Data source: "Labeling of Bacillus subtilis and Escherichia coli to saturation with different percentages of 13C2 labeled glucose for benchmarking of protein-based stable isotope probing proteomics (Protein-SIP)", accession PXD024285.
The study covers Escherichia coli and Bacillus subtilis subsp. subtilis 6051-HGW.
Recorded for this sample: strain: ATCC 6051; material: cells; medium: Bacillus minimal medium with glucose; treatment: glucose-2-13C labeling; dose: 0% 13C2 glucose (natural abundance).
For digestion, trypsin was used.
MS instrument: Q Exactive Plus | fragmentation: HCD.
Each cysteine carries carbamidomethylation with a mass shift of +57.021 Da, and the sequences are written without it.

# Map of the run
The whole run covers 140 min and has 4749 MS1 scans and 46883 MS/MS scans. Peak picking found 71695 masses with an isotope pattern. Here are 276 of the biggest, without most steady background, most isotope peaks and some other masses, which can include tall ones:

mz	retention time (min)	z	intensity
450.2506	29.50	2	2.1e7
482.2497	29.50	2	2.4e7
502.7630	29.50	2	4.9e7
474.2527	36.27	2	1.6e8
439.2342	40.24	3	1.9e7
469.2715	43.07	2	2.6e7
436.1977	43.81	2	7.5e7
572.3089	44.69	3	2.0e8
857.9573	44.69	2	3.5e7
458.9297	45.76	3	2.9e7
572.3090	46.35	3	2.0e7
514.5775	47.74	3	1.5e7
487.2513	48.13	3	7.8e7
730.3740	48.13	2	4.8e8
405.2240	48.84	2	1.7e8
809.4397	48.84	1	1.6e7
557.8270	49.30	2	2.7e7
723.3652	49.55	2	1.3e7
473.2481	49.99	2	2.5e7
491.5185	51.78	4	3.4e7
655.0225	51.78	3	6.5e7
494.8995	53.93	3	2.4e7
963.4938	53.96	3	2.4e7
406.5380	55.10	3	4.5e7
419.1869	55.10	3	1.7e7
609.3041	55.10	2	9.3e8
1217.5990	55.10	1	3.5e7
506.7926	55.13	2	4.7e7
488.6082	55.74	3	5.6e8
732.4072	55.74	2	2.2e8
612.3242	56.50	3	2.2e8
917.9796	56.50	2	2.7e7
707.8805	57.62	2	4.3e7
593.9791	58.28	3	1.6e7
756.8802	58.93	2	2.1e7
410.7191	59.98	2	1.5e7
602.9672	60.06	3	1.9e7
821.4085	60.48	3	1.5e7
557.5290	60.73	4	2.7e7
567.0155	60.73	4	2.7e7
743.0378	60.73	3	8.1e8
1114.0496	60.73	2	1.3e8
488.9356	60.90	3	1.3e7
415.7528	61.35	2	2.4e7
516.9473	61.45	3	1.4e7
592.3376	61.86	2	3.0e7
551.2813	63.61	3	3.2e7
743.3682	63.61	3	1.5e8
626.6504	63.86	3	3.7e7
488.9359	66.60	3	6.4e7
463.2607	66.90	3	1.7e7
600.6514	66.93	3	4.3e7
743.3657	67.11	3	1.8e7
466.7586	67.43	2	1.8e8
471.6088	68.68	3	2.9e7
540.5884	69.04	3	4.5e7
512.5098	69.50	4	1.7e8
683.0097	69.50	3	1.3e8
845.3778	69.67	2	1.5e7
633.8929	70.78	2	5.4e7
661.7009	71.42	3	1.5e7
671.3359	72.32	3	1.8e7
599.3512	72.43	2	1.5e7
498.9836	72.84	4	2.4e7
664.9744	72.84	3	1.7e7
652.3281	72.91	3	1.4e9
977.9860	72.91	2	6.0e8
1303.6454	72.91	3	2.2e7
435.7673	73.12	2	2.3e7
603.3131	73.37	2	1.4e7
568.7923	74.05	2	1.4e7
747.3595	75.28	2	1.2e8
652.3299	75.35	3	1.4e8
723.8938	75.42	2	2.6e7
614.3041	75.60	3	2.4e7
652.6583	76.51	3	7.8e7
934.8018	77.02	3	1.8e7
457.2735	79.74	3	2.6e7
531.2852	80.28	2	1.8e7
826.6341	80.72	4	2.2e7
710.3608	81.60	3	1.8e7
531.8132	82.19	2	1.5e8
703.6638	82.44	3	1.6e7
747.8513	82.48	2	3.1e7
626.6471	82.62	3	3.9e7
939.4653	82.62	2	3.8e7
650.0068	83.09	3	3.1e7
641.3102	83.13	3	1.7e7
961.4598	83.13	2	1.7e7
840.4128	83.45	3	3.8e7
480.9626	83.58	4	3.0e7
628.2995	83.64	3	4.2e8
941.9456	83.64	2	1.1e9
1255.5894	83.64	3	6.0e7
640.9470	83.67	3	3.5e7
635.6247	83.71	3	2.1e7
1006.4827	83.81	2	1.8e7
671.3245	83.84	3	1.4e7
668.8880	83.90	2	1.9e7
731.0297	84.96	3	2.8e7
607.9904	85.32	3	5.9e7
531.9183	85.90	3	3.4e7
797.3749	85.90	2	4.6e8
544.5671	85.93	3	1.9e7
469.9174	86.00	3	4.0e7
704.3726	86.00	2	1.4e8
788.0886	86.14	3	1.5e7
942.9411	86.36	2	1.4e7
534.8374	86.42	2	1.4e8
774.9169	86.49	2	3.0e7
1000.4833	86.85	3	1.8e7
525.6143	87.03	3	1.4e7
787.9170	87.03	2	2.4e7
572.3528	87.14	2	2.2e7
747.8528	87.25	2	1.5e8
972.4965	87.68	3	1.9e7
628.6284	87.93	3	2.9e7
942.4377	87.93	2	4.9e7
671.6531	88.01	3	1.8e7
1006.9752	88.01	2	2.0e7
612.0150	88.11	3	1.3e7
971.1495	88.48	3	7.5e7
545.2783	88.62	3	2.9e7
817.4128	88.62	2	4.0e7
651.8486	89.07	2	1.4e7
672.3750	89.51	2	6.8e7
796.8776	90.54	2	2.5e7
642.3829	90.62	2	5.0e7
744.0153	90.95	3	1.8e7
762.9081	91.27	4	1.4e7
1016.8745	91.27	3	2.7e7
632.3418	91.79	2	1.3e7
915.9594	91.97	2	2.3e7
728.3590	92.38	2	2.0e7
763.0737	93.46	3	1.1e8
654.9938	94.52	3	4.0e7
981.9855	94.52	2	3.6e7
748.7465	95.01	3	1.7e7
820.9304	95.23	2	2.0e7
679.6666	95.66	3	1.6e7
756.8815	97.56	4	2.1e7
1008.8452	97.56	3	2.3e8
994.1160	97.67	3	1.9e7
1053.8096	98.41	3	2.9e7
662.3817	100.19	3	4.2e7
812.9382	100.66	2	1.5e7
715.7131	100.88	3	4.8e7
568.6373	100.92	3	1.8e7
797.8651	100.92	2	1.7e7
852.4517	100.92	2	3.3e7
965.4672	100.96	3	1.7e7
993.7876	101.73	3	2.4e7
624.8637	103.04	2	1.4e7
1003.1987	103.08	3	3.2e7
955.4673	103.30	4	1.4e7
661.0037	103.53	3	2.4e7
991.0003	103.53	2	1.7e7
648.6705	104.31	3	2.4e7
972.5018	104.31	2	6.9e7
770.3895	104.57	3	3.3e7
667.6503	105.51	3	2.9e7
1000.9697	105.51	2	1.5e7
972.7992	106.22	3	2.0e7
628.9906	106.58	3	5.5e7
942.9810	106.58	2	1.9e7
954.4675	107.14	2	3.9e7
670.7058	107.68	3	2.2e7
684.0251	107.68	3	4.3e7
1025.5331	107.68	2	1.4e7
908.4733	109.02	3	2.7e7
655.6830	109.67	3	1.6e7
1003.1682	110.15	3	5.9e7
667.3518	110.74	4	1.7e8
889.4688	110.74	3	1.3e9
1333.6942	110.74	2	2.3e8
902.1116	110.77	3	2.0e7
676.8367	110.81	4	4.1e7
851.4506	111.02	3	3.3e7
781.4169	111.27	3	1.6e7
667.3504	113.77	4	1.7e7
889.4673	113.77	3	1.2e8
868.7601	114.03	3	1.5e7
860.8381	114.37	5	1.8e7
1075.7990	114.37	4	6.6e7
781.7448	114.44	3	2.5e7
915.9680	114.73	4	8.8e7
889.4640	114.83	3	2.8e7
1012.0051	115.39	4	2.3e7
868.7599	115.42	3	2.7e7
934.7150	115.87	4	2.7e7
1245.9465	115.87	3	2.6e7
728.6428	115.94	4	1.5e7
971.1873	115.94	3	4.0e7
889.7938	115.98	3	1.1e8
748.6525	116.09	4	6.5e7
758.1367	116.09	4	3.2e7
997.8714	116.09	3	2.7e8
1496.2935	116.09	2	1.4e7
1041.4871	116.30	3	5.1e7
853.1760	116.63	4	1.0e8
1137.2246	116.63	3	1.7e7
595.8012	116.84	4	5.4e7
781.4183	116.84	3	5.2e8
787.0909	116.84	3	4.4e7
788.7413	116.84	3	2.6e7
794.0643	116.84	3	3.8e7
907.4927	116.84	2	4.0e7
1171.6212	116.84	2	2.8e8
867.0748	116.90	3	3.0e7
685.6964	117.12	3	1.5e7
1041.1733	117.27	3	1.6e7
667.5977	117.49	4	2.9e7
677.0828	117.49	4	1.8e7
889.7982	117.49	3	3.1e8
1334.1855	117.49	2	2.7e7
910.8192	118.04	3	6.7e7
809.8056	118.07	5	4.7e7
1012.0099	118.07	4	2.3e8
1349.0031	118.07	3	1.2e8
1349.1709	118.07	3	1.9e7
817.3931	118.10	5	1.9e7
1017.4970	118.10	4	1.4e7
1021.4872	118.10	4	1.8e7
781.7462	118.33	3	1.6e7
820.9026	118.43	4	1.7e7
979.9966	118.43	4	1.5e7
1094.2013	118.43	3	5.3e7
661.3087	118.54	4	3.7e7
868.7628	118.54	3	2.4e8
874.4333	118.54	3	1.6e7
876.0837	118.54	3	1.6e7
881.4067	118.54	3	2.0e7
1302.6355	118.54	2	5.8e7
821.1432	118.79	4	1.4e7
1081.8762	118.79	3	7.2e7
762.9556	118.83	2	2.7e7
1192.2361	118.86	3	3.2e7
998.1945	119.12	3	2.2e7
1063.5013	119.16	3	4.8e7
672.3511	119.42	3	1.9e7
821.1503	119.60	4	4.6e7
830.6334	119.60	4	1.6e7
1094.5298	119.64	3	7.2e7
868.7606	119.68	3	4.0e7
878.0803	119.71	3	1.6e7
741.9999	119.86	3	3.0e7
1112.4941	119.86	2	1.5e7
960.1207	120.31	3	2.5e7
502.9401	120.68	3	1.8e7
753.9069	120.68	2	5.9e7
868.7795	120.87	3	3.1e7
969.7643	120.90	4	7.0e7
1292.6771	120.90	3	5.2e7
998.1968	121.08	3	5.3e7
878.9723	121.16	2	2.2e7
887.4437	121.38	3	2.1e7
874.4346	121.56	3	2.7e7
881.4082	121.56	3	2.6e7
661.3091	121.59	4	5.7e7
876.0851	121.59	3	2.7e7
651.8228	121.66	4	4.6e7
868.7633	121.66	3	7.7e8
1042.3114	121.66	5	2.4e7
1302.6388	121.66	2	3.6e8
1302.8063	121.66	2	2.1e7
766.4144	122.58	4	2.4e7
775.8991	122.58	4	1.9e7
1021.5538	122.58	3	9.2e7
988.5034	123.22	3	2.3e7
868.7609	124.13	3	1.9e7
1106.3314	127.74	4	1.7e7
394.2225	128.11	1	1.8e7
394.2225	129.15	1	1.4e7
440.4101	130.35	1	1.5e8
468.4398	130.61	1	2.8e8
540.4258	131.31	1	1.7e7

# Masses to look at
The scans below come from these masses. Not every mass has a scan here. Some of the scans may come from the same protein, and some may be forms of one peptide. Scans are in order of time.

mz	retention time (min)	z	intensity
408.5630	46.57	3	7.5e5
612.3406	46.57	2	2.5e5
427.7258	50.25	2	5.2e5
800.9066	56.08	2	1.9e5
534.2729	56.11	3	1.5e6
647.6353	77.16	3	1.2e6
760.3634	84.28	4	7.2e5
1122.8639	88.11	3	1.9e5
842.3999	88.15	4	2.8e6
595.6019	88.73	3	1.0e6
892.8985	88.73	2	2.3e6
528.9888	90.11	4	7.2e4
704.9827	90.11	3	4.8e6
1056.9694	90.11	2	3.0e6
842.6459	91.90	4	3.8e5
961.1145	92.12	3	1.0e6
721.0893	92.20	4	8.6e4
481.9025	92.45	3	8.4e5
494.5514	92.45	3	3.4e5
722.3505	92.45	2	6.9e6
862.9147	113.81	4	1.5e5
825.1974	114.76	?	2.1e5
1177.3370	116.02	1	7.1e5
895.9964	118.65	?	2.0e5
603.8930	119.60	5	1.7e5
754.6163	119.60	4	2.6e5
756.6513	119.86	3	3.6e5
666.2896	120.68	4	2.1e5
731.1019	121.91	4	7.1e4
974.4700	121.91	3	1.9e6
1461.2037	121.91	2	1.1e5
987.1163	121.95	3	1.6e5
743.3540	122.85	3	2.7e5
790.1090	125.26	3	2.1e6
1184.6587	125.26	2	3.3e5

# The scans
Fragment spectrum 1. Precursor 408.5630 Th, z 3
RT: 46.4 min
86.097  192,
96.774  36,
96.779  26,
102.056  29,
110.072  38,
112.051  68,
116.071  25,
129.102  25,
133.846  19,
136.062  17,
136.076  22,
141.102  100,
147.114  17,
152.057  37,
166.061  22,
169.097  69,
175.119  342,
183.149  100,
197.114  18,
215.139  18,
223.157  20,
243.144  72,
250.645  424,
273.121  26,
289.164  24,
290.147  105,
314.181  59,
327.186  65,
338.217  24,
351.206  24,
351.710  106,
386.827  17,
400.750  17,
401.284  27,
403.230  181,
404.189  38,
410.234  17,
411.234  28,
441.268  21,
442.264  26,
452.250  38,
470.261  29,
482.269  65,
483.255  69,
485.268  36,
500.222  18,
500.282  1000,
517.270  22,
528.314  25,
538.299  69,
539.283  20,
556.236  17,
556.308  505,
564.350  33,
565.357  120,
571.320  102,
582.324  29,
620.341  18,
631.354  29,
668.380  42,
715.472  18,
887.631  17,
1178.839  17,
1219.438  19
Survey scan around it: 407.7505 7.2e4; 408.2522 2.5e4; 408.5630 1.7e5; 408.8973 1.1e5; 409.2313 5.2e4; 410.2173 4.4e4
Identified fragments:
- imm. L/I, 86.097
- imm. E, 102.056
- internal AP-CO, 141.102
- internal AP, 169.097
- y1, 175.119
- b2, 243.144
- y4(2+), 250.645
- y2-NH3, 273.121
- y2, 290.147
- b6(2+), 327.186
- b3-H2O, 338.217
- y3, 403.230
- b8(2+), 411.234
- internal KLEA, 442.264
- y4-H2O, 482.269
- y4-NH3, 483.255
- b4, 485.268
- y4, 500.282
- a5, 528.314
- b5-H2O, 538.299
- b5-NH3, 539.283
- b5, 556.308
- y5, 571.320
- y6, 668.380
Peptide candidates:
* NKLEAPAPIDR: confident, 99%

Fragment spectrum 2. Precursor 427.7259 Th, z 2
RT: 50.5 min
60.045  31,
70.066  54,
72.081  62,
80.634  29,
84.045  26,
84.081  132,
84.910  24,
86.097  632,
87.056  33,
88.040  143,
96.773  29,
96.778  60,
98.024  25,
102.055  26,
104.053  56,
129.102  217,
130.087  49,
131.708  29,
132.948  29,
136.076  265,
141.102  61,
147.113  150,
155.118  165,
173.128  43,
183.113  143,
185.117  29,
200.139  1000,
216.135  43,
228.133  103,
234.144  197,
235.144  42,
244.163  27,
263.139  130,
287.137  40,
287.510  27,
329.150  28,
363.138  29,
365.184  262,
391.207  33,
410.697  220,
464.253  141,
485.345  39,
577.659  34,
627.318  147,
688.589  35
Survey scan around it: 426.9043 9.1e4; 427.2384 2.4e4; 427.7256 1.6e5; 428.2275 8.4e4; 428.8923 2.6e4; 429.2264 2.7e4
Identified fragments:
- imm. S, 60.045
- imm. V, 72.081
- imm. K-NH3, 84.081
- imm. L/I, 86.097
- a1, 87.056
- imm. M, 104.053
- y1-H2O, 129.102
- y1-NH3, 130.087
- imm. Y, 136.076
- y1, 147.113
- a2, 200.139
- y2-H2O, 216.135
- b2, 228.133
- y2, 234.144
- internal YV-CO, 235.144
- internal YV, 263.139
- y3, 365.184
- y4, 464.253
- y5, 627.318
Peptide candidates:
* NIYVMSK: confident, 99%

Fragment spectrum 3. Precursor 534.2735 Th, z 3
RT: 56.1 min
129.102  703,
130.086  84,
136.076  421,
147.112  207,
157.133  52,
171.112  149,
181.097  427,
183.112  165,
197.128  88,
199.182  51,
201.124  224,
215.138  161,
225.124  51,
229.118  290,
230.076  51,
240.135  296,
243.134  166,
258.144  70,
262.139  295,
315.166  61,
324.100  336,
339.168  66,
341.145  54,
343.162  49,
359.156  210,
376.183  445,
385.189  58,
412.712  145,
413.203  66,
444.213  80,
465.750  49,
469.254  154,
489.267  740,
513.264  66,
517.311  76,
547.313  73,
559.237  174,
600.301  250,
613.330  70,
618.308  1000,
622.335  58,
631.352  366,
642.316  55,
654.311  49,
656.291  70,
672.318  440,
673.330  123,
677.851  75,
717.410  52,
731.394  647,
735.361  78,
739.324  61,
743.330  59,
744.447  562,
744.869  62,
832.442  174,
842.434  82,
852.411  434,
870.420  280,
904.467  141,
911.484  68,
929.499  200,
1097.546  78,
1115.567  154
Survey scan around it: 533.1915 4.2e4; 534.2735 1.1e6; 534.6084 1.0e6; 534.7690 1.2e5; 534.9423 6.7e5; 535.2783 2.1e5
Identified fragments:
- y1-H2O, 129.102
- y1-NH3, 130.086
- y1, 147.112
- internal TL-H2O, 197.128
- a2, 201.124
- internal TL, 215.138
- internal LE-H2O, 225.124
- b2, 229.118
- internal ND, 230.076
- internal EK-H2O, 240.135
- internal LE, 243.134
- internal EK, 258.144
- y2, 262.139
- internal EKG, 315.166
- internal LND, 343.162
- y3-NH3, 359.156
- y3, 376.183
- b7(2+), 385.189
- y4, 489.267
- y5-H2O, 600.301
- y5, 618.308
- y11(2+), 622.335
- b6-H2O, 654.311
- b6, 672.318
- y12-H2O(2+), 677.851
- y6, 731.394
- y13-H2O(2+), 735.361
- y7, 832.442
- b8-H2O, 852.411
- b8, 870.420
- y8-H2O, 911.484
- y8, 929.499
- y10-H2O, 1097.546
- y10, 1115.567
Peptide candidates:
* LDEKGEPTLELNDK: confident, 99%

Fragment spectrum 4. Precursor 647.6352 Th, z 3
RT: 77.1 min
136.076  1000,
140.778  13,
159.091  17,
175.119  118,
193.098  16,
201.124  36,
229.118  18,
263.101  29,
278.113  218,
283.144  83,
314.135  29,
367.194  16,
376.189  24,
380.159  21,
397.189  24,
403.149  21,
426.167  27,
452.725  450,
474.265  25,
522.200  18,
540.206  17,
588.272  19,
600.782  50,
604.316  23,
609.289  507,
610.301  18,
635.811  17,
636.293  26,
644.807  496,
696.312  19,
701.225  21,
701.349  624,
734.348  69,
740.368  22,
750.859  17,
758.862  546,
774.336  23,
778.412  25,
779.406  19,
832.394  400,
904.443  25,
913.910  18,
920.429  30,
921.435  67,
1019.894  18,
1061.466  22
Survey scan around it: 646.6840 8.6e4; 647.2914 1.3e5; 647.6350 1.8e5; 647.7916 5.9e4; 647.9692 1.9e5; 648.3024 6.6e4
Identified fragments:
- imm. Y, 136.076
- y1, 175.119
- internal DL-CO, 201.124
- internal DL, 229.118
- internal FD, 263.101
- b3, 278.113
- internal PTD, 314.135
- internal FDL, 376.189
- internal YFD, 426.167
- y7(2+), 452.725
- b5-H2O, 522.200
- b5, 540.206
- y4-NH3, 588.272
- y10(2+), 609.289
- y11-NH3(2+), 636.293
- y11(2+), 644.807
- y12(2+), 701.349
- y13(2+), 758.862
- y6-NH3, 774.336
- y14(2+), 832.394
- y7, 904.443
Peptide candidates:
* GGYFDLAPTDLGENCRR: confident, 99%

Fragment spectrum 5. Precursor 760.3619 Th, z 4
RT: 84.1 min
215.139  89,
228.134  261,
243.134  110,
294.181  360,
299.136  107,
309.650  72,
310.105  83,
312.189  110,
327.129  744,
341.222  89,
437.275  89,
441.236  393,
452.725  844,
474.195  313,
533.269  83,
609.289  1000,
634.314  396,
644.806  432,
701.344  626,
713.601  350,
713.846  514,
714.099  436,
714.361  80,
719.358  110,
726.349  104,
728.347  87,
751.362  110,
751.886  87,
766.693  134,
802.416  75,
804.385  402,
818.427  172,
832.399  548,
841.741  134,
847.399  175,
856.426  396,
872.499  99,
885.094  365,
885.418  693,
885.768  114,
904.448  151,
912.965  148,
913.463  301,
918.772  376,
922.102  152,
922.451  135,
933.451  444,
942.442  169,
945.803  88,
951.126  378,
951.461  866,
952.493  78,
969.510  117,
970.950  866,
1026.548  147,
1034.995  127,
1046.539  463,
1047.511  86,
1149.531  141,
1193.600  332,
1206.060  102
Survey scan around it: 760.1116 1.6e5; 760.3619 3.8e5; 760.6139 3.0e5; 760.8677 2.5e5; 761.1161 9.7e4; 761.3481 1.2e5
Identified fragments:
- internal TL, 215.139
- internal LN, 228.134
- internal LE, 243.134
- internal PTL-H2O, 294.181
- internal PTL, 312.189
- internal EPTL, 441.236
- y7(2+), 452.725
- y10(2+), 609.289
- y11(2+), 644.806
- y12(2+), 701.344
- y25(4+), 713.601
- y25(4+)+i, 713.846
- y25(4+)+2i, 714.099
- y20(3+), 766.693
- y21(3+), 804.385
- y14(2+), 832.399
- y22(3+), 847.399
- y23(3+), 885.094
- y7, 904.448
- y24(3+), 918.772
- y16(2+), 942.442
- y25(3+), 951.126
- y25(3+)+i, 951.461
- y17(2+), 970.950
- y18(2+), 1034.995
- y20(2+), 1149.531
Peptide candidates:
* GEPTLELNDKGGYFDLAPTDLGENCRR as its M+1 isotope: confident, 98%

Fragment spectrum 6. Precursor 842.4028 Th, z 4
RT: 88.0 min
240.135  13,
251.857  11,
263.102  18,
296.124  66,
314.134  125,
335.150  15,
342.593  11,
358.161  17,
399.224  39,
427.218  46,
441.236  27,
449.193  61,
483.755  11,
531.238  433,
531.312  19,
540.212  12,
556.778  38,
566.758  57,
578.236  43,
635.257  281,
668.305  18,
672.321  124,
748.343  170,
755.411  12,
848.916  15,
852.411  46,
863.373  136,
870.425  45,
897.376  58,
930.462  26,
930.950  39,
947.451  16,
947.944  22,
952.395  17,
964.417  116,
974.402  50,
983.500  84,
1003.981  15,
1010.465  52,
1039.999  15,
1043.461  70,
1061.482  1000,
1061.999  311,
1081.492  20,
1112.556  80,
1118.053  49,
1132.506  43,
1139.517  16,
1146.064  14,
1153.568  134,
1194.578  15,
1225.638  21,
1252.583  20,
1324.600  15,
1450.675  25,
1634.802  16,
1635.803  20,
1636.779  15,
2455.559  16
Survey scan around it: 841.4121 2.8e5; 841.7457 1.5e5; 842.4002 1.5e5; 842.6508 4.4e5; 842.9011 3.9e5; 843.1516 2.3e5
Identified fragments:
- internal FD, 263.102
- internal PTD-H2O, 296.124
- internal PTD, 314.134
- y2, 335.150
- b3, 358.161
- internal PTDL, 427.218
- internal EPTL, 441.236
- y3, 449.193
- y9(2+), 531.238
- b10(2+), 556.778
- y10(2+), 566.758
- y4, 578.236
- y5, 635.257
- b6, 672.321
- y6, 748.343
- b16(2+), 848.916
- b8-H2O, 852.411
- y7, 863.373
- b8, 870.425
- b17(2+), 930.462
- y17-H2O(2+), 947.944
- y8, 964.417
- b9, 983.500
- b18(2+), 1003.981
- y9-H2O, 1043.461
- y9, 1061.482
- b10, 1112.556
- b20(2+), 1118.053
- y10, 1132.506
- b21(2+), 1153.568
- b11, 1225.638
Peptide candidates:
* LDEKGEPTLELNDKGGYFDLAPTDLGENCR: confident, 99%

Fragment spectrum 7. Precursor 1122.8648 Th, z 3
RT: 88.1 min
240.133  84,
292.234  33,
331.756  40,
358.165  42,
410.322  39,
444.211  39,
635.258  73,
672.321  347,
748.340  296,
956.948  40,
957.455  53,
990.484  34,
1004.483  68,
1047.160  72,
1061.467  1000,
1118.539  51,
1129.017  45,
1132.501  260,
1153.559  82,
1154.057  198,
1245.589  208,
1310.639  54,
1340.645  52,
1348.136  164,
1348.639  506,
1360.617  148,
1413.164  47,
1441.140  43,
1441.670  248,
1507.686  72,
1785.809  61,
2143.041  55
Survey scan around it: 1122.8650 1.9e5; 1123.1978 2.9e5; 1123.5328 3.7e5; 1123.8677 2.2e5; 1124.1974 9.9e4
The same neutral mass as scan 6, at another charge and at about the same time. The peaks in common include scan 6's b3, b6, b21(2+), y5, y6, y9 and y10.
Identified fragments:
- b3, 358.165
- internal EKGE, 444.211
- y5, 635.258
- b6, 672.321
- y6, 748.340
- y17(2+), 956.948
- y17(2+)+i, 957.455
- y9, 1061.467
- y10, 1132.501
- b21(2+), 1153.559
- b21(2+)+i, 1154.057
- y11, 1245.589
- y24(2+), 1348.136
- y24(2+)+i, 1348.639
- y12, 1360.617
- y13, 1507.686
Peptide candidates:
* LDEKGEPTLELNDKGGYFDLAPTDLGENCR: probable, 90%

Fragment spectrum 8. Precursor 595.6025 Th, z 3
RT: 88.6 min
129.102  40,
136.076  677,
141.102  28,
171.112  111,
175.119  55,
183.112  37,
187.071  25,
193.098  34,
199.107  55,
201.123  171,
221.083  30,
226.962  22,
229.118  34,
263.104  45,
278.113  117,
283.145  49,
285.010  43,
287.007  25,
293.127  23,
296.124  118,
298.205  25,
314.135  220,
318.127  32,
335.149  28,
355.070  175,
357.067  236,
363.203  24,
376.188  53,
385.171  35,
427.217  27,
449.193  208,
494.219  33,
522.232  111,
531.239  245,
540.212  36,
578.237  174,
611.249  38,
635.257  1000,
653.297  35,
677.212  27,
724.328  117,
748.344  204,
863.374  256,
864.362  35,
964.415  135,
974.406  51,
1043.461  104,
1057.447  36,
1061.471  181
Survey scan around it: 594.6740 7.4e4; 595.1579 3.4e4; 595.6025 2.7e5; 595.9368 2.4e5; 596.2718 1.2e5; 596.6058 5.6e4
Against scan 4, this peptide measures about 156.10 Da lighter. Recurring here: that scan's b3, b5 and y1. Shifted by that mass, divided by the ion's charge: that scan's y7 to 748.344 (y6 here), y10(2+) to 531.239 (y9(2+) here).
Identified fragments:
- imm. Y, 136.076
- internal LG, 171.112
- y1, 175.119
- internal GE, 187.071
- internal PT, 199.107
- internal DL-CO, 201.123
- internal DL, 229.118
- internal FD, 263.104
- b3, 278.113
- internal PTD-H2O, 296.124
- internal PTD, 314.135
- y5(2+), 318.127
- y2, 335.149
- internal FDL, 376.188
- internal APTD, 385.171
- internal PTDL, 427.217
- y3, 449.193
- y9-H2O(2+), 522.232
- y9(2+), 531.239
- b5, 540.212
- y4, 578.237
- y5, 635.257
- b6, 653.297
- b7, 724.328
- y6, 748.344
- y7, 863.374
- y8, 964.415
- y9-H2O, 1043.461
- y9, 1061.471
Peptide candidates:
* GGYFDLAPTDLGENCR: confident, 99%

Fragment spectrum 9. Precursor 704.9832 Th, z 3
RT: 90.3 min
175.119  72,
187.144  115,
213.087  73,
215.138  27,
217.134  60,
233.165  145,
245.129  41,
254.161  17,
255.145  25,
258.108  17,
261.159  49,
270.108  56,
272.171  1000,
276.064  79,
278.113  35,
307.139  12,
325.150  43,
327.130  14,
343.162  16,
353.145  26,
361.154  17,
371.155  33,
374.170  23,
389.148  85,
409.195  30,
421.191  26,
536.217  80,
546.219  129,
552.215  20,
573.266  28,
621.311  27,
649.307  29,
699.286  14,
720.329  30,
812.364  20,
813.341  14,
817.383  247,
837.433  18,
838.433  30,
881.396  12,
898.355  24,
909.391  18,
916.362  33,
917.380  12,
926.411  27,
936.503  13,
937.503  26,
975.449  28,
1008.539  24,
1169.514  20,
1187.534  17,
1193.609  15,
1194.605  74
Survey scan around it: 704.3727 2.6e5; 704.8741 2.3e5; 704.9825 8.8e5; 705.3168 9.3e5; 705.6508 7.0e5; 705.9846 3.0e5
Identified fragments:
- y1, 175.119
- internal PD, 213.087
- internal PF-CO, 217.134
- a2, 233.165
- internal PF, 245.129
- y2-H2O, 254.161
- y2-NH3, 255.145
- b2, 261.159
- internal PDG, 270.108
- y2, 272.171
- internal CD, 276.064
- internal YN, 278.113
- internal NPD, 327.130
- internal PDGT, 371.155
- internal PFE, 374.170
- internal ICD, 389.148
- y7(2+), 409.195
- b3, 421.191
- b4, 536.217
- internal PFEGD, 546.219
- internal CDIY, 552.215
- y5, 573.266
- b5, 649.307
- y6, 720.329
- b6, 812.364
- y7, 817.383
- b7, 926.411
- y9, 975.449
- y11-H2O, 1169.514
- y11, 1187.534
Peptide candidates:
* FICDIYNPDGTPFEGDPR: confident, 99%

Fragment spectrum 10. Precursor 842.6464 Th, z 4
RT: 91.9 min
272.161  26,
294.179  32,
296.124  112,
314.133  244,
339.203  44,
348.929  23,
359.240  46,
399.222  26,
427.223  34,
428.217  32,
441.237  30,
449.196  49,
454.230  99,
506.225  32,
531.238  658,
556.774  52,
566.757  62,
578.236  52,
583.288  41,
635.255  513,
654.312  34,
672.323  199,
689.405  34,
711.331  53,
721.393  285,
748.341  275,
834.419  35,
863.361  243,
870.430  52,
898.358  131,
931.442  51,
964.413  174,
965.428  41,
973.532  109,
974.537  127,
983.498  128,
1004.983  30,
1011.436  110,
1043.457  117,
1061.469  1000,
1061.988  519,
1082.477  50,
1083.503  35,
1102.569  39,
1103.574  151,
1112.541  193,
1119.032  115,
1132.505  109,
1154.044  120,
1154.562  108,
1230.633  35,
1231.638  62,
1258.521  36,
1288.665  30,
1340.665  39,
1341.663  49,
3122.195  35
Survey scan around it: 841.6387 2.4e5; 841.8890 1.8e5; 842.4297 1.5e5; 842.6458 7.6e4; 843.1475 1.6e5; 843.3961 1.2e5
Relative to scan 6, this peptide measures about 0.97 Da heavier. Recurring here: that scan's y5, y6, y7, y8, y9, y9(2+), y10 and y10(2+). Shifted by that mass, divided by the ion's charge: that scan's b21(2+) to 1154.044.
Identified fragments:
- internal PTD-H2O, 296.124
- internal PTD, 314.133
- internal EPTL, 441.237
- y3, 449.196
- y9(2+), 531.238
- b10(2+), 556.774
- y10(2+), 566.757
- y4, 578.236
- y5, 635.255
- b6-H2O, 654.312
- b6, 672.323
- y6, 748.341
- y7, 863.361
- b8, 870.430
- y8, 964.413
- b9, 983.498
- y9-H2O, 1043.457
- y9, 1061.469
- b19(2+), 1061.988
- b10, 1112.541
- y10, 1132.505
- b21(2+), 1154.044
- b12, 1340.665
- b12+i, 1341.663
Peptide candidates:
* LDEKGEPTLELN[+0.9840]DKGGYFDLAPTDLGENCR: probable, 85%

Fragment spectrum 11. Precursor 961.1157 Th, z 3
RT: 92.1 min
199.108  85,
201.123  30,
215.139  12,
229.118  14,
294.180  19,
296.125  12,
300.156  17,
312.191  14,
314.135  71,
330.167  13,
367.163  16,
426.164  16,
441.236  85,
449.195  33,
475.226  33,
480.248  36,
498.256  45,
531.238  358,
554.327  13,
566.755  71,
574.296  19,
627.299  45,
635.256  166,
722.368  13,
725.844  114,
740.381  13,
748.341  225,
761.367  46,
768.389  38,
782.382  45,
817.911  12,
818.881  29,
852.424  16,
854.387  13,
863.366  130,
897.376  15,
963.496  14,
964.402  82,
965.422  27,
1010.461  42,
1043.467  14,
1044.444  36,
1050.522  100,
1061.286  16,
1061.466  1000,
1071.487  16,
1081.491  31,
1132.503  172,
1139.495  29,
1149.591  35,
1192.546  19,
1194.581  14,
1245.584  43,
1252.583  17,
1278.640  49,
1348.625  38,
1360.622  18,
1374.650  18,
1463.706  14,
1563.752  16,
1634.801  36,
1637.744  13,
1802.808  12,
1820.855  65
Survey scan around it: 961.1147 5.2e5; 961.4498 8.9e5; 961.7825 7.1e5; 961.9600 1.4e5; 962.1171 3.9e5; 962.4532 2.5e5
Against scan 7, this peptide measures about 485.25 Da lighter. Recurring here: that scan's y5, y6, y9, y10, y11 and y12.
Identified fragments:
- internal PT, 199.108
- internal TL, 215.139
- internal DL, 229.118
- internal PTL-H2O, 294.180
- internal PTD-H2O, 296.125
- internal DLA, 300.156
- internal PTL, 312.191
- internal PTD, 314.135
- b4-H2O, 367.163
- internal YFD, 426.164
- internal EPTL, 441.236
- y3, 449.195
- b5-H2O, 480.248
- b5, 498.256
- y9(2+), 531.238
- y10(2+), 566.755
- b6, 627.299
- y5, 635.256
- b7-H2O, 722.368
- b7, 740.381
- y6, 748.341
- b14(2+), 761.367
- b15(2+), 818.881
- y7, 863.366
- y8, 964.402
- y9-H2O, 1043.467
- y9-NH3, 1044.444
- y9, 1061.466
- y19(2+), 1071.487
- y10, 1132.503
- y21(2+), 1192.546
- y11, 1245.584
- y12, 1360.622
- b13, 1374.650
- b17, 1820.855
Peptide candidates:
* GEPTLELNDKGGYFDLAPTDLGENCR: confident, 99%
Looks chimeric with: SLEEGQEVSFEIVEGNR, charge 2, m/z 961.46; its peaks: b2 201.123, b3 330.167, y4 475.226, y5 574.296, y8 963.496, y9 1050.522, y10 1149.591, y11 1278.640, b12 1348.625, y13 1463.706

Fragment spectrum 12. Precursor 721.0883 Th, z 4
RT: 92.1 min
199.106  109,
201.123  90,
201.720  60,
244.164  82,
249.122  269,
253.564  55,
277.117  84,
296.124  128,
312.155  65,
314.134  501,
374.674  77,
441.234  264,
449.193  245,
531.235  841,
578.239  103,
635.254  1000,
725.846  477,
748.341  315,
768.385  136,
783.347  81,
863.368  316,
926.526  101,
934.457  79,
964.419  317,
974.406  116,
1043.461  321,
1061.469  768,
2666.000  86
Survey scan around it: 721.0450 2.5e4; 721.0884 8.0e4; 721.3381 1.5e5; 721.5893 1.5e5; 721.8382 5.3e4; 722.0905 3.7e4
Same neutral mass as scan 11, at another charge and at about the same time. Recurring here: that scan's y3, y5, y6, y7, y8, y9 and y9(2+).
Identified fragments:
- internal PT, 199.106
- internal PTD-H2O, 296.124
- internal PTD, 314.134
- y6(2+), 374.674
- internal EPTL, 441.234
- y3, 449.193
- y9(2+), 531.235
- y4, 578.239
- y5, 635.254
- y6, 748.341
- y7, 863.368
- y8, 964.419
- y9-H2O, 1043.461
- y9, 1061.469
Peptide candidates:
* GEPTLELNDKGGYFDLAPTDLGENCR: probable, 90%

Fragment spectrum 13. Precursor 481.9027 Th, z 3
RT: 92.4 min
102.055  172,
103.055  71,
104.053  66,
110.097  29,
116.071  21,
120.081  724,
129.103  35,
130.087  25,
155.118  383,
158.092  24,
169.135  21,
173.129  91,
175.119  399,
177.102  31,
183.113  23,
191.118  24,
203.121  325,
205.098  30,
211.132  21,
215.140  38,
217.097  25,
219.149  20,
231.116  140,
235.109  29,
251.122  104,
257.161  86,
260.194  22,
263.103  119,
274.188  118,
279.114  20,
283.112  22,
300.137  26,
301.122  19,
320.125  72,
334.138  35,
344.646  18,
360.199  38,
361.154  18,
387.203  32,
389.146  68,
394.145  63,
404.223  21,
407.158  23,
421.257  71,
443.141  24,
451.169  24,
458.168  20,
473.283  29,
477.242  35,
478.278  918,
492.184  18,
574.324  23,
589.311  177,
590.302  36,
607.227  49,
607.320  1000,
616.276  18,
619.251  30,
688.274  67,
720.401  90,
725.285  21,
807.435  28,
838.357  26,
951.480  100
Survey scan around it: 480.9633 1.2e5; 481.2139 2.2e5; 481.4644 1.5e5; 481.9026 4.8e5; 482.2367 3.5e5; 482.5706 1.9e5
Identified fragments:
- imm. E, 102.055
- imm. M, 104.053
- imm. F, 120.081
- y1-NH3, 158.092
- y1, 175.119
- internal GF-CO, 177.102
- a2, 203.121
- internal GF, 205.098
- y3(2+), 211.132
- b2, 231.116
- internal FD-CO, 235.109
- internal MF-CO, 251.122
- y2-NH3, 257.161
- internal FD, 263.103
- y2, 274.188
- internal MF, 279.114
- internal FDG, 320.125
- internal EGF, 334.138
- internal MFD, 394.145
- y7(2+), 404.223
- internal FDGS, 407.158
- y3, 421.257
- y4, 478.278
- y5-H2O, 589.311
- y5, 607.320
- b6-H2O, 619.251
- y6, 720.401
- y7, 807.435
Peptide candidates:
* VMFDGSSIEGFVR: confident, 99%

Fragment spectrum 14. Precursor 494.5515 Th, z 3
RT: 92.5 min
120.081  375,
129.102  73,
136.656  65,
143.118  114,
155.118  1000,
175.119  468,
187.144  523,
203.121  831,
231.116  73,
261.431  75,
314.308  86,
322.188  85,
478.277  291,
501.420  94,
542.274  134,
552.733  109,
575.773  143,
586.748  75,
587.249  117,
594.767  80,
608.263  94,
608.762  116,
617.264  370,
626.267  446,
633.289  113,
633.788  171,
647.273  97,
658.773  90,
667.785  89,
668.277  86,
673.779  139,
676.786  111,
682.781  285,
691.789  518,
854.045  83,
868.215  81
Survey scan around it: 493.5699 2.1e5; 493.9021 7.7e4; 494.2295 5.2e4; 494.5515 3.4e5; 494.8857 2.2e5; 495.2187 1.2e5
Identified fragments:
- imm. F, 120.081
- y1, 175.119
- a2, 203.121
- b2, 231.116
- y4, 478.277
- y10(2+), 552.733
- y11-H2O(2+), 617.264
- y11(2+), 626.267
- y12-H2O(2+), 682.781
- y12(2+), 691.789
Peptide candidates:
* VMFDGSSIEGFVR + a calcium ion in place of two protons (+37.947 Da) (site open): possible, 40%

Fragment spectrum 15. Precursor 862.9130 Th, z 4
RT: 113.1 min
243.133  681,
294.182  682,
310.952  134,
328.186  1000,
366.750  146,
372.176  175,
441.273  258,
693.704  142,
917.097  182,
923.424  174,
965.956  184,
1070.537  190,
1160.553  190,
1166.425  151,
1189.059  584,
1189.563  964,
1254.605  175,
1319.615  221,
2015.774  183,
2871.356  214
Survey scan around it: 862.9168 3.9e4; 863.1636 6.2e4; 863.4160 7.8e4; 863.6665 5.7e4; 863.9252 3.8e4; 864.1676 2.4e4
Identified fragments:
- internal LE, 243.133
- y2, 294.182
- b3, 328.186
- internal ELE, 372.176
- b4, 441.273
- y17(2+), 965.956
- y9, 1070.537
- y20(2+), 1160.553
- y21(2+), 1189.059
- y21(2+)+i, 1189.563
- y22(2+), 1254.605
Peptide candidates:
* DIVLELEEMGFEIEASHHEVAPGQHEIDFK: probable, 90%

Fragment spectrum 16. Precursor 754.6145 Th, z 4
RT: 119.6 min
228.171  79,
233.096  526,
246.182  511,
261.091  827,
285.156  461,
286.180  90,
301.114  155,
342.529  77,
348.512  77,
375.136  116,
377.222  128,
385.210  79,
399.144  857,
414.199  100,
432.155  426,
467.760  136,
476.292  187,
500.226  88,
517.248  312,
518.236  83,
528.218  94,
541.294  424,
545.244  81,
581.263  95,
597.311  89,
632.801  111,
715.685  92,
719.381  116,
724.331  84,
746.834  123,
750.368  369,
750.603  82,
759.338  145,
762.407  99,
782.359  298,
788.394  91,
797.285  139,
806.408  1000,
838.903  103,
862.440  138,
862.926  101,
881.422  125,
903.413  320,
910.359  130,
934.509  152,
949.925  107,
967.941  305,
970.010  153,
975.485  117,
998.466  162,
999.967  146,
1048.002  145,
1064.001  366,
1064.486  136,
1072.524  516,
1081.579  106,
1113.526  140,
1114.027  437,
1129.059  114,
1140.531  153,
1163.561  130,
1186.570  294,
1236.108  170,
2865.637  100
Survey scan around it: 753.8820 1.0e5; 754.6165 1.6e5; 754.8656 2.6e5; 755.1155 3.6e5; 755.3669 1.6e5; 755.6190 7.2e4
Identified fragments:
- y2-H2O, 228.171
- a2, 233.096
- y2, 246.182
- b2, 261.091
- internal NGI, 285.156
- internal ATL, 286.180
- internal ENG, 301.114
- b3, 375.136
- y3, 377.222
- internal GIVD, 385.210
- internal ENGI, 414.199
- b4, 432.155
- y8(2+), 467.760
- y4, 476.292
- a5, 517.248
- b5-NH3, 528.218
- y9(2+), 541.294
- b5, 545.244
- y10-NH3(2+), 597.311
- y6, 719.381
- parent-NH3(4+), 750.368
- b7, 759.338
- y13(2+), 762.407
- y7-H2O, 788.394
- y7, 806.408
- y15(2+), 881.422
- y8, 934.509
- y19-NH3(2+), 1064.001
- y19(2+), 1072.524
- y9, 1081.579
- y20(2+), 1129.059
- b21-NH3(2+), 1140.531
- y21(2+), 1186.570
- y22(2+), 1236.108
Peptide candidates:
* MENGIVDLPATLAEALEEFKSNEVMVK with a calcium ion in place of two protons (+37.947 Da); the site is not settled: probable, 90%

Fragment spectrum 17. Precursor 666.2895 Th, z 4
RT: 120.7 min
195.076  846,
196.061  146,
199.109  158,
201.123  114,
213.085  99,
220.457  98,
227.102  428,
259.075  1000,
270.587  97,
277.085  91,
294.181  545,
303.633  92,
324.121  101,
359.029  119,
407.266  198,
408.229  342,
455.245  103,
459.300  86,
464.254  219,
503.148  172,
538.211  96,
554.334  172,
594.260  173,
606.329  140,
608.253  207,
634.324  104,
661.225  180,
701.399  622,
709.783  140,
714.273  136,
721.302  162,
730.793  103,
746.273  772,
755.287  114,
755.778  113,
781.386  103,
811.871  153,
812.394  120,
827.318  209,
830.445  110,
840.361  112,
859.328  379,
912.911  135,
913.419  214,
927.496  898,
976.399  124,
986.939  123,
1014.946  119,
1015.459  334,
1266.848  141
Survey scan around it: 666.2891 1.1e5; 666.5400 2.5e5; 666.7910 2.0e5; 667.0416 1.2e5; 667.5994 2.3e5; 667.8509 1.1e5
Identified fragments:
- b2-CH4SO, 213.085
- b2-H2O, 259.075
- b2, 277.085
- y2, 294.181
- y3, 407.266
- internal FFL, 408.229
- y7-H2O(2+), 455.245
- y7(2+), 464.254
- b4-H2O, 503.148
- y4, 554.334
- internal PEFFL, 634.324
- y5, 701.399
- y6, 830.445
- y15(2+), 912.911
- y15(2+)+i, 913.419
- y7, 927.496
- y17(2+), 1014.946
Peptide candidates:
* EM[+15.9949]EDLGFSDFNLGPEPEFFLFK plus a calcium ion in place of two protons (+37.947 Da), site not determined: possible, 40%

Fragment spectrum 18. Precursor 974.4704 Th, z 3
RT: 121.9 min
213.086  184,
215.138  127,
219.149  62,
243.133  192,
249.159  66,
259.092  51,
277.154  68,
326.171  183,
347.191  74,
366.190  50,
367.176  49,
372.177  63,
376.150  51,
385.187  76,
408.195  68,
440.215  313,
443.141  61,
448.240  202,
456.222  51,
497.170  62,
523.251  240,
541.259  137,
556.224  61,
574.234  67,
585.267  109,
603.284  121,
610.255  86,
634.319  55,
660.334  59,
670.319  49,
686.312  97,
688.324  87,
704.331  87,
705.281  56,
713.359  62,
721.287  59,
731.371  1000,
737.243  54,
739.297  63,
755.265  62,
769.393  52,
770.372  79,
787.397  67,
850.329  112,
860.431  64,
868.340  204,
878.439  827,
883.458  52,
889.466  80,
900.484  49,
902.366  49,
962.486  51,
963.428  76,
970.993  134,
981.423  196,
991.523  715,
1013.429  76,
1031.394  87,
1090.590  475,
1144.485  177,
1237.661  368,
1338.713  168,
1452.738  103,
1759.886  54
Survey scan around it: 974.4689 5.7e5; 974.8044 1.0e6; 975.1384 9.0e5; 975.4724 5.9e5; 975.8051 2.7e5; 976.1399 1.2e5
Identified fragments:
- internal PD, 213.086
- a2, 215.138
- b2, 243.133
- internal YL-CO, 249.159
- internal EE, 259.092
- internal YL, 277.154
- internal PDL, 326.171
- y3, 347.191
- y6(2+), 366.190
- internal PWT-H2O, 367.176
- b3, 372.177
- internal YPD, 376.150
- internal PWT, 385.187
- internal MYL, 408.195
- internal YLY, 440.215
- y4, 448.240
- internal PWTA, 456.222
- internal SDMY, 497.170
- internal PDLNT, 541.259
- b5-H2O, 556.224
- b5, 574.234
- internal PWTAE, 585.267
- y5, 634.319
- b6, 705.281
- y6-H2O, 713.359
- y6, 731.371
- b7-H2O, 850.329
- y7-H2O, 860.431
- b7, 868.340
- y7, 878.439
- y15(2+), 889.466
- y16-NH3(2+), 962.486
- y16(2+), 970.993
- b8, 981.423
- y8, 991.523
- y9, 1090.590
- b9, 1144.485
- y10, 1237.661
- y11, 1338.713
- y12, 1452.738
Peptide candidates:
* IEESDMYLYPDLNTFVIFPWTAEK: confident, 99%

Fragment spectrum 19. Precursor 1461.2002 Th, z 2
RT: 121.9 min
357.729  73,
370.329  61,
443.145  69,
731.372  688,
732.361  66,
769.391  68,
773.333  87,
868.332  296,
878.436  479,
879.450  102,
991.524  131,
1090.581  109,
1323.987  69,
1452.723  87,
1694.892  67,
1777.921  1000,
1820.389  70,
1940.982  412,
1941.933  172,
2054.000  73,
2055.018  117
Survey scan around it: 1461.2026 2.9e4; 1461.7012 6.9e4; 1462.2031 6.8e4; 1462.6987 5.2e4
Same neutral mass as scan 18, at another charge and at about the same time. Recurring here: that scan's b7, y6, y7, y8 and y9.
Identified fragments:
- y6, 731.372
- b7, 868.332
- y7, 878.436
- y8, 991.524
- y9, 1090.581
- y15, 1777.921
- y16, 1940.982
Peptide candidates:
* IEESDMYLYPDLNTFVIFPWTAEK: probable, 90%

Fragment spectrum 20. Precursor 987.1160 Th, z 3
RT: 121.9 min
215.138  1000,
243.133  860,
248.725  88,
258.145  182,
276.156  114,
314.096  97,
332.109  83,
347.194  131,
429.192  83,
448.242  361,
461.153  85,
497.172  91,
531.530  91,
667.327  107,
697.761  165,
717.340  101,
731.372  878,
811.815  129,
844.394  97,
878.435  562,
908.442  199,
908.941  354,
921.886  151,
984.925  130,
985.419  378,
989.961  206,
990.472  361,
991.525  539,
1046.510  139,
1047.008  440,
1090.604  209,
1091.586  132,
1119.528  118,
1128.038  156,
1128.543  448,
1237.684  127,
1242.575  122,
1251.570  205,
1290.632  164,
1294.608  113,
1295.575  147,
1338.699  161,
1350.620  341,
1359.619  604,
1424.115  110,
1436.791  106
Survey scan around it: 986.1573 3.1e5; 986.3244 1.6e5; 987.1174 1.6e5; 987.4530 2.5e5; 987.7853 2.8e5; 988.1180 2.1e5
Compared with scan 18, this peptide measures about 37.94 Da heavier. The peaks in common include scan 18's y3, y4, y6, y7, y8, y9, y10 and y11. Shifted by that mass, divided by the ion's charge: that scan's y15(2+) to 908.442, y16(2+) to 989.961.
Identified fragments:
- a2, 215.138
- b2, 243.133
- y2-H2O, 258.145
- y2, 276.156
- internal ESD-H2O, 314.096
- internal ESD, 332.109
- y3, 347.194
- y4, 448.242
- internal EESD, 461.153
- internal SDMY, 497.172
- y6, 731.372
- y7, 878.435
- y15(2+), 908.442
- y15(2+)+i, 908.941
- y16(2+), 989.961
- y8, 991.525
- y17(2+), 1046.510
- y9, 1090.604
- y18-NH3(2+), 1119.528
- y18(2+), 1128.038
- y10, 1237.684
- y20-NH3(2+), 1242.575
- y21(2+), 1294.608
- y11, 1338.699
- y22-NH3(2+), 1350.620
Peptide candidates:
* IEESDMYLYPDLNTFVIFPWTAEK + a calcium ion in place of two protons (+37.947 Da) (site open): probable, 90%

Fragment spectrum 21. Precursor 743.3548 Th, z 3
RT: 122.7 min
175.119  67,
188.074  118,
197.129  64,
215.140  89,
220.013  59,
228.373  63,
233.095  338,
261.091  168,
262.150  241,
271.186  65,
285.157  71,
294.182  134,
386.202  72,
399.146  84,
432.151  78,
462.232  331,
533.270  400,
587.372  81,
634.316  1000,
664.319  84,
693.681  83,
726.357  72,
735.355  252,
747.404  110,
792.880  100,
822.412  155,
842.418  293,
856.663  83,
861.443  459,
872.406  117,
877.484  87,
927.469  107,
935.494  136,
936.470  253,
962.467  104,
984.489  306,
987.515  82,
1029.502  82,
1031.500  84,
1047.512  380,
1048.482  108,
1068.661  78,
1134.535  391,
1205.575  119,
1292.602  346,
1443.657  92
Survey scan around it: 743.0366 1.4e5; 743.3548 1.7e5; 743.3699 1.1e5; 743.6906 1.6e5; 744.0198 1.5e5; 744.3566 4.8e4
Identified fragments: none
Peptide candidates: no reliable match

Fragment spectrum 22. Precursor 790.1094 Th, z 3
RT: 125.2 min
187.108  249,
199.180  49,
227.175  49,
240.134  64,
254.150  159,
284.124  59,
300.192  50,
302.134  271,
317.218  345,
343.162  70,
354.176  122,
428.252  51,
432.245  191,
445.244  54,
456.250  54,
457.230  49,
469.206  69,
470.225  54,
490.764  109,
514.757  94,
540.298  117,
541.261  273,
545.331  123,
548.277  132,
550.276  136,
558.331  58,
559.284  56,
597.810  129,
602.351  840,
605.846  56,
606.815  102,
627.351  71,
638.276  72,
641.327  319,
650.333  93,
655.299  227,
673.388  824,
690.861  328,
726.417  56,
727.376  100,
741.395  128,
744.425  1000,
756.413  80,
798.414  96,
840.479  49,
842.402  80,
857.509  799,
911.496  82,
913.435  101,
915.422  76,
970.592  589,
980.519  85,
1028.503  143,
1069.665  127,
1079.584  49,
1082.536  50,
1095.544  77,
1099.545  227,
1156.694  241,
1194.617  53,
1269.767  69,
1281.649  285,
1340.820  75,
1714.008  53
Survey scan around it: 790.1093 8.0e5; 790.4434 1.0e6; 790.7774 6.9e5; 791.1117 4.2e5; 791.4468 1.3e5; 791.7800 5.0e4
Identified fragments:
- b2, 187.108
- internal LL-CO, 199.180
- internal LL, 227.175
- internal PAA, 240.134
- b3-H2O, 284.124
- y3-NH3, 300.192
- b3, 302.134
- y3, 317.218
- internal GLDG, 343.162
- internal PAAN, 354.176
- y4, 432.245
- internal PYLA, 445.244
- b5, 470.225
- b6, 541.261
- y5, 545.331
- internal PYLAL, 558.331
- y6, 602.351
- b7-NH3, 638.276
- b7, 655.299
- y7, 673.388
- y8-H2O, 726.417
- y8, 744.425
- y9-NH3, 840.479
- y9, 857.509
- b9, 915.422
- y10, 970.592
- b10, 1028.503
- y11, 1069.665
- b11, 1099.545
- y12, 1156.694
- b12-H2O, 1194.617
- y13, 1269.767
- b13-H2O, 1281.649
- y14, 1340.820
- y17, 1714.008
Peptide candidates:
* SVDPAANPYLALSVLLAAGLDGIK: confident, 99%

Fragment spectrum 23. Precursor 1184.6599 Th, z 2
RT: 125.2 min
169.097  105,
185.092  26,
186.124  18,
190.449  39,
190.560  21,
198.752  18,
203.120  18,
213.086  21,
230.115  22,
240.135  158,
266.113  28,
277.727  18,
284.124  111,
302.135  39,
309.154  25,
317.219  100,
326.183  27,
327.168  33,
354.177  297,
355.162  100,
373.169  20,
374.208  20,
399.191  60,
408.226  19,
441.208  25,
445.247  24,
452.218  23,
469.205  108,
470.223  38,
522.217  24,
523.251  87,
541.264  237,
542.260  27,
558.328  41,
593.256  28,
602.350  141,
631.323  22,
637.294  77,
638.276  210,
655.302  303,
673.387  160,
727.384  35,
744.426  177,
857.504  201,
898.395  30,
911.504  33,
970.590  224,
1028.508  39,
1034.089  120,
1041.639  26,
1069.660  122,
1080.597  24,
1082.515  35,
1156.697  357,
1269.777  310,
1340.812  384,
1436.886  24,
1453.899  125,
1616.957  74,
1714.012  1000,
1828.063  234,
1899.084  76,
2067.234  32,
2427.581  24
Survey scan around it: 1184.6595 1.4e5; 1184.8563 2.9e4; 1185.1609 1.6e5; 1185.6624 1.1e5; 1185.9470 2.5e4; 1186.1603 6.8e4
The same neutral mass as scan 22, at another charge and at about the same time. Shared peaks include scan 22's y8, y9, y10, y11, y12, y13, y14 and y17.
Identified fragments:
- b2-H2O, 169.097
- internal DP-CO, 185.092
- internal DP, 213.086
- internal PAA, 240.135
- b3-H2O, 284.124
- b3, 302.135
- y3, 317.219
- internal PAAN, 354.177
- internal DPAA, 355.162
- internal PYL, 374.208
- b4, 399.191
- internal PYLA, 445.247
- b5-H2O, 452.218
- b5, 470.223
- b6-H2O, 523.251
- b6, 541.264
- internal PYLAL, 558.328
- y6, 602.350
- b7-H2O, 637.294
- b7-NH3, 638.276
- b7, 655.302
- y7, 673.387
- y8, 744.426
- y9, 857.504
- b9-NH3, 898.395
- y10, 970.590
- b10, 1028.508
- y21(2+), 1034.089
- y11, 1069.660
- b11-NH3, 1082.515
- y12, 1156.697
- y13, 1269.777
- y14, 1340.812
- y15-NH3, 1436.886
- y15, 1453.899
- y16, 1616.957
- y17, 1714.012
- y18, 1828.063
- y19, 1899.084
Peptide candidates:
* SVDPAANPYLALSVLLAAGLDGIK: confident, 99%

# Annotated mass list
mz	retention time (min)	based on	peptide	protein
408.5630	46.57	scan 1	NKLEAPAPIDR	glnA
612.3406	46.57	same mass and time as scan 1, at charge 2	NKLEAPAPIDR	glnA
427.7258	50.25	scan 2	NIYVMSK	glnA
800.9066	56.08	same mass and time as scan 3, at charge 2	LDEKGEPTLELNDK	glnA
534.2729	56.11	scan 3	LDEKGEPTLELNDK	glnA
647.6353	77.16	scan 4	GGYFDLAPTDLGENCRR	glnA
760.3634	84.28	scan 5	GEPTLELNDKGGYFDLAPTDLGENCRR as its M+1 isotope	glnA
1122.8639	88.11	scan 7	LDEKGEPTLELNDKGGYFDLAPTDLGENCR	glnA
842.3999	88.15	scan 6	LDEKGEPTLELNDKGGYFDLAPTDLGENCR	glnA
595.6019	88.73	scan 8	GGYFDLAPTDLGENCR	glnA
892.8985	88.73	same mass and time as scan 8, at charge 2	GGYFDLAPTDLGENCR	glnA
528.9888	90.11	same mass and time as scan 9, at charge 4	FICDIYNPDGTPFEGDPR	glnA
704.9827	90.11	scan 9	FICDIYNPDGTPFEGDPR	glnA
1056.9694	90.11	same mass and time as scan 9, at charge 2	FICDIYNPDGTPFEGDPR	glnA
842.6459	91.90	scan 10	LDEKGEPTLELN[+0.9840]DKGGYFDLAPTDLGENCR	glnA
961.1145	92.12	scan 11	GEPTLELNDKGGYFDLAPTDLGENCR	glnA
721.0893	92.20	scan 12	GEPTLELNDKGGYFDLAPTDLGENCR	glnA
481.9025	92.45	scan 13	VMFDGSSIEGFVR	glnA
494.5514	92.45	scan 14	VMFDGSSIEGFVR plus a calcium ion in place of two protons (+37.947 Da), site not determined (only a guess)	glnA, if the peptide is right
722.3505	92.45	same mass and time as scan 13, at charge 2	VMFDGSSIEGFVR	glnA
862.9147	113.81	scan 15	DIVLELEEMGFEIEASHHEVAPGQHEIDFK	glnA
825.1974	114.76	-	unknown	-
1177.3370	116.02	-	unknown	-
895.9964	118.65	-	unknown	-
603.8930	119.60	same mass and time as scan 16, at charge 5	MENGIVDLPATLAEALEEFKSNEVMVK plus a calcium ion in place of two protons (+37.947 Da), site not determined	glnA
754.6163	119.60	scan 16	MENGIVDLPATLAEALEEFKSNEVMVK, carrying a calcium ion in place of two protons (+37.947 Da) at an undetermined site	glnA
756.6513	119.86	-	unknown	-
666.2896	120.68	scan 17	EM[+15.9949]EDLGFSDFNLGPEPEFFLFK + a calcium ion in place of two protons (+37.947 Da) (site open) (only a guess)	glnA, if the peptide is right
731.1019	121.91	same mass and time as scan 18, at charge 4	IEESDMYLYPDLNTFVIFPWTAEK	glnA
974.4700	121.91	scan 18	IEESDMYLYPDLNTFVIFPWTAEK	glnA
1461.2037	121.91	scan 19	IEESDMYLYPDLNTFVIFPWTAEK	glnA
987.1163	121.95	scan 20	IEESDMYLYPDLNTFVIFPWTAEK plus a calcium ion in place of two protons (+37.947 Da), site not determined	glnA
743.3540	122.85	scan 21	unknown	-
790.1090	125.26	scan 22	SVDPAANPYLALSVLLAAGLDGIK	glnA
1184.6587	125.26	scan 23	SVDPAANPYLALSVLLAAGLDGIK	glnA

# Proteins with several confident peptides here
- Scans 1, 2, 3, 4, 5, 6, 7, 8, 9, 10, 11, 12, 13, 15, 16, 18, 19, 20, 22 and 23: 14 peptides of Glutamine synthetase (glnA, P12425). These scans cover residues 50-86, 92-109, 140-200, 336-377 and 381-407 of its 444 residues. Scans 14 and 17 may belong here too.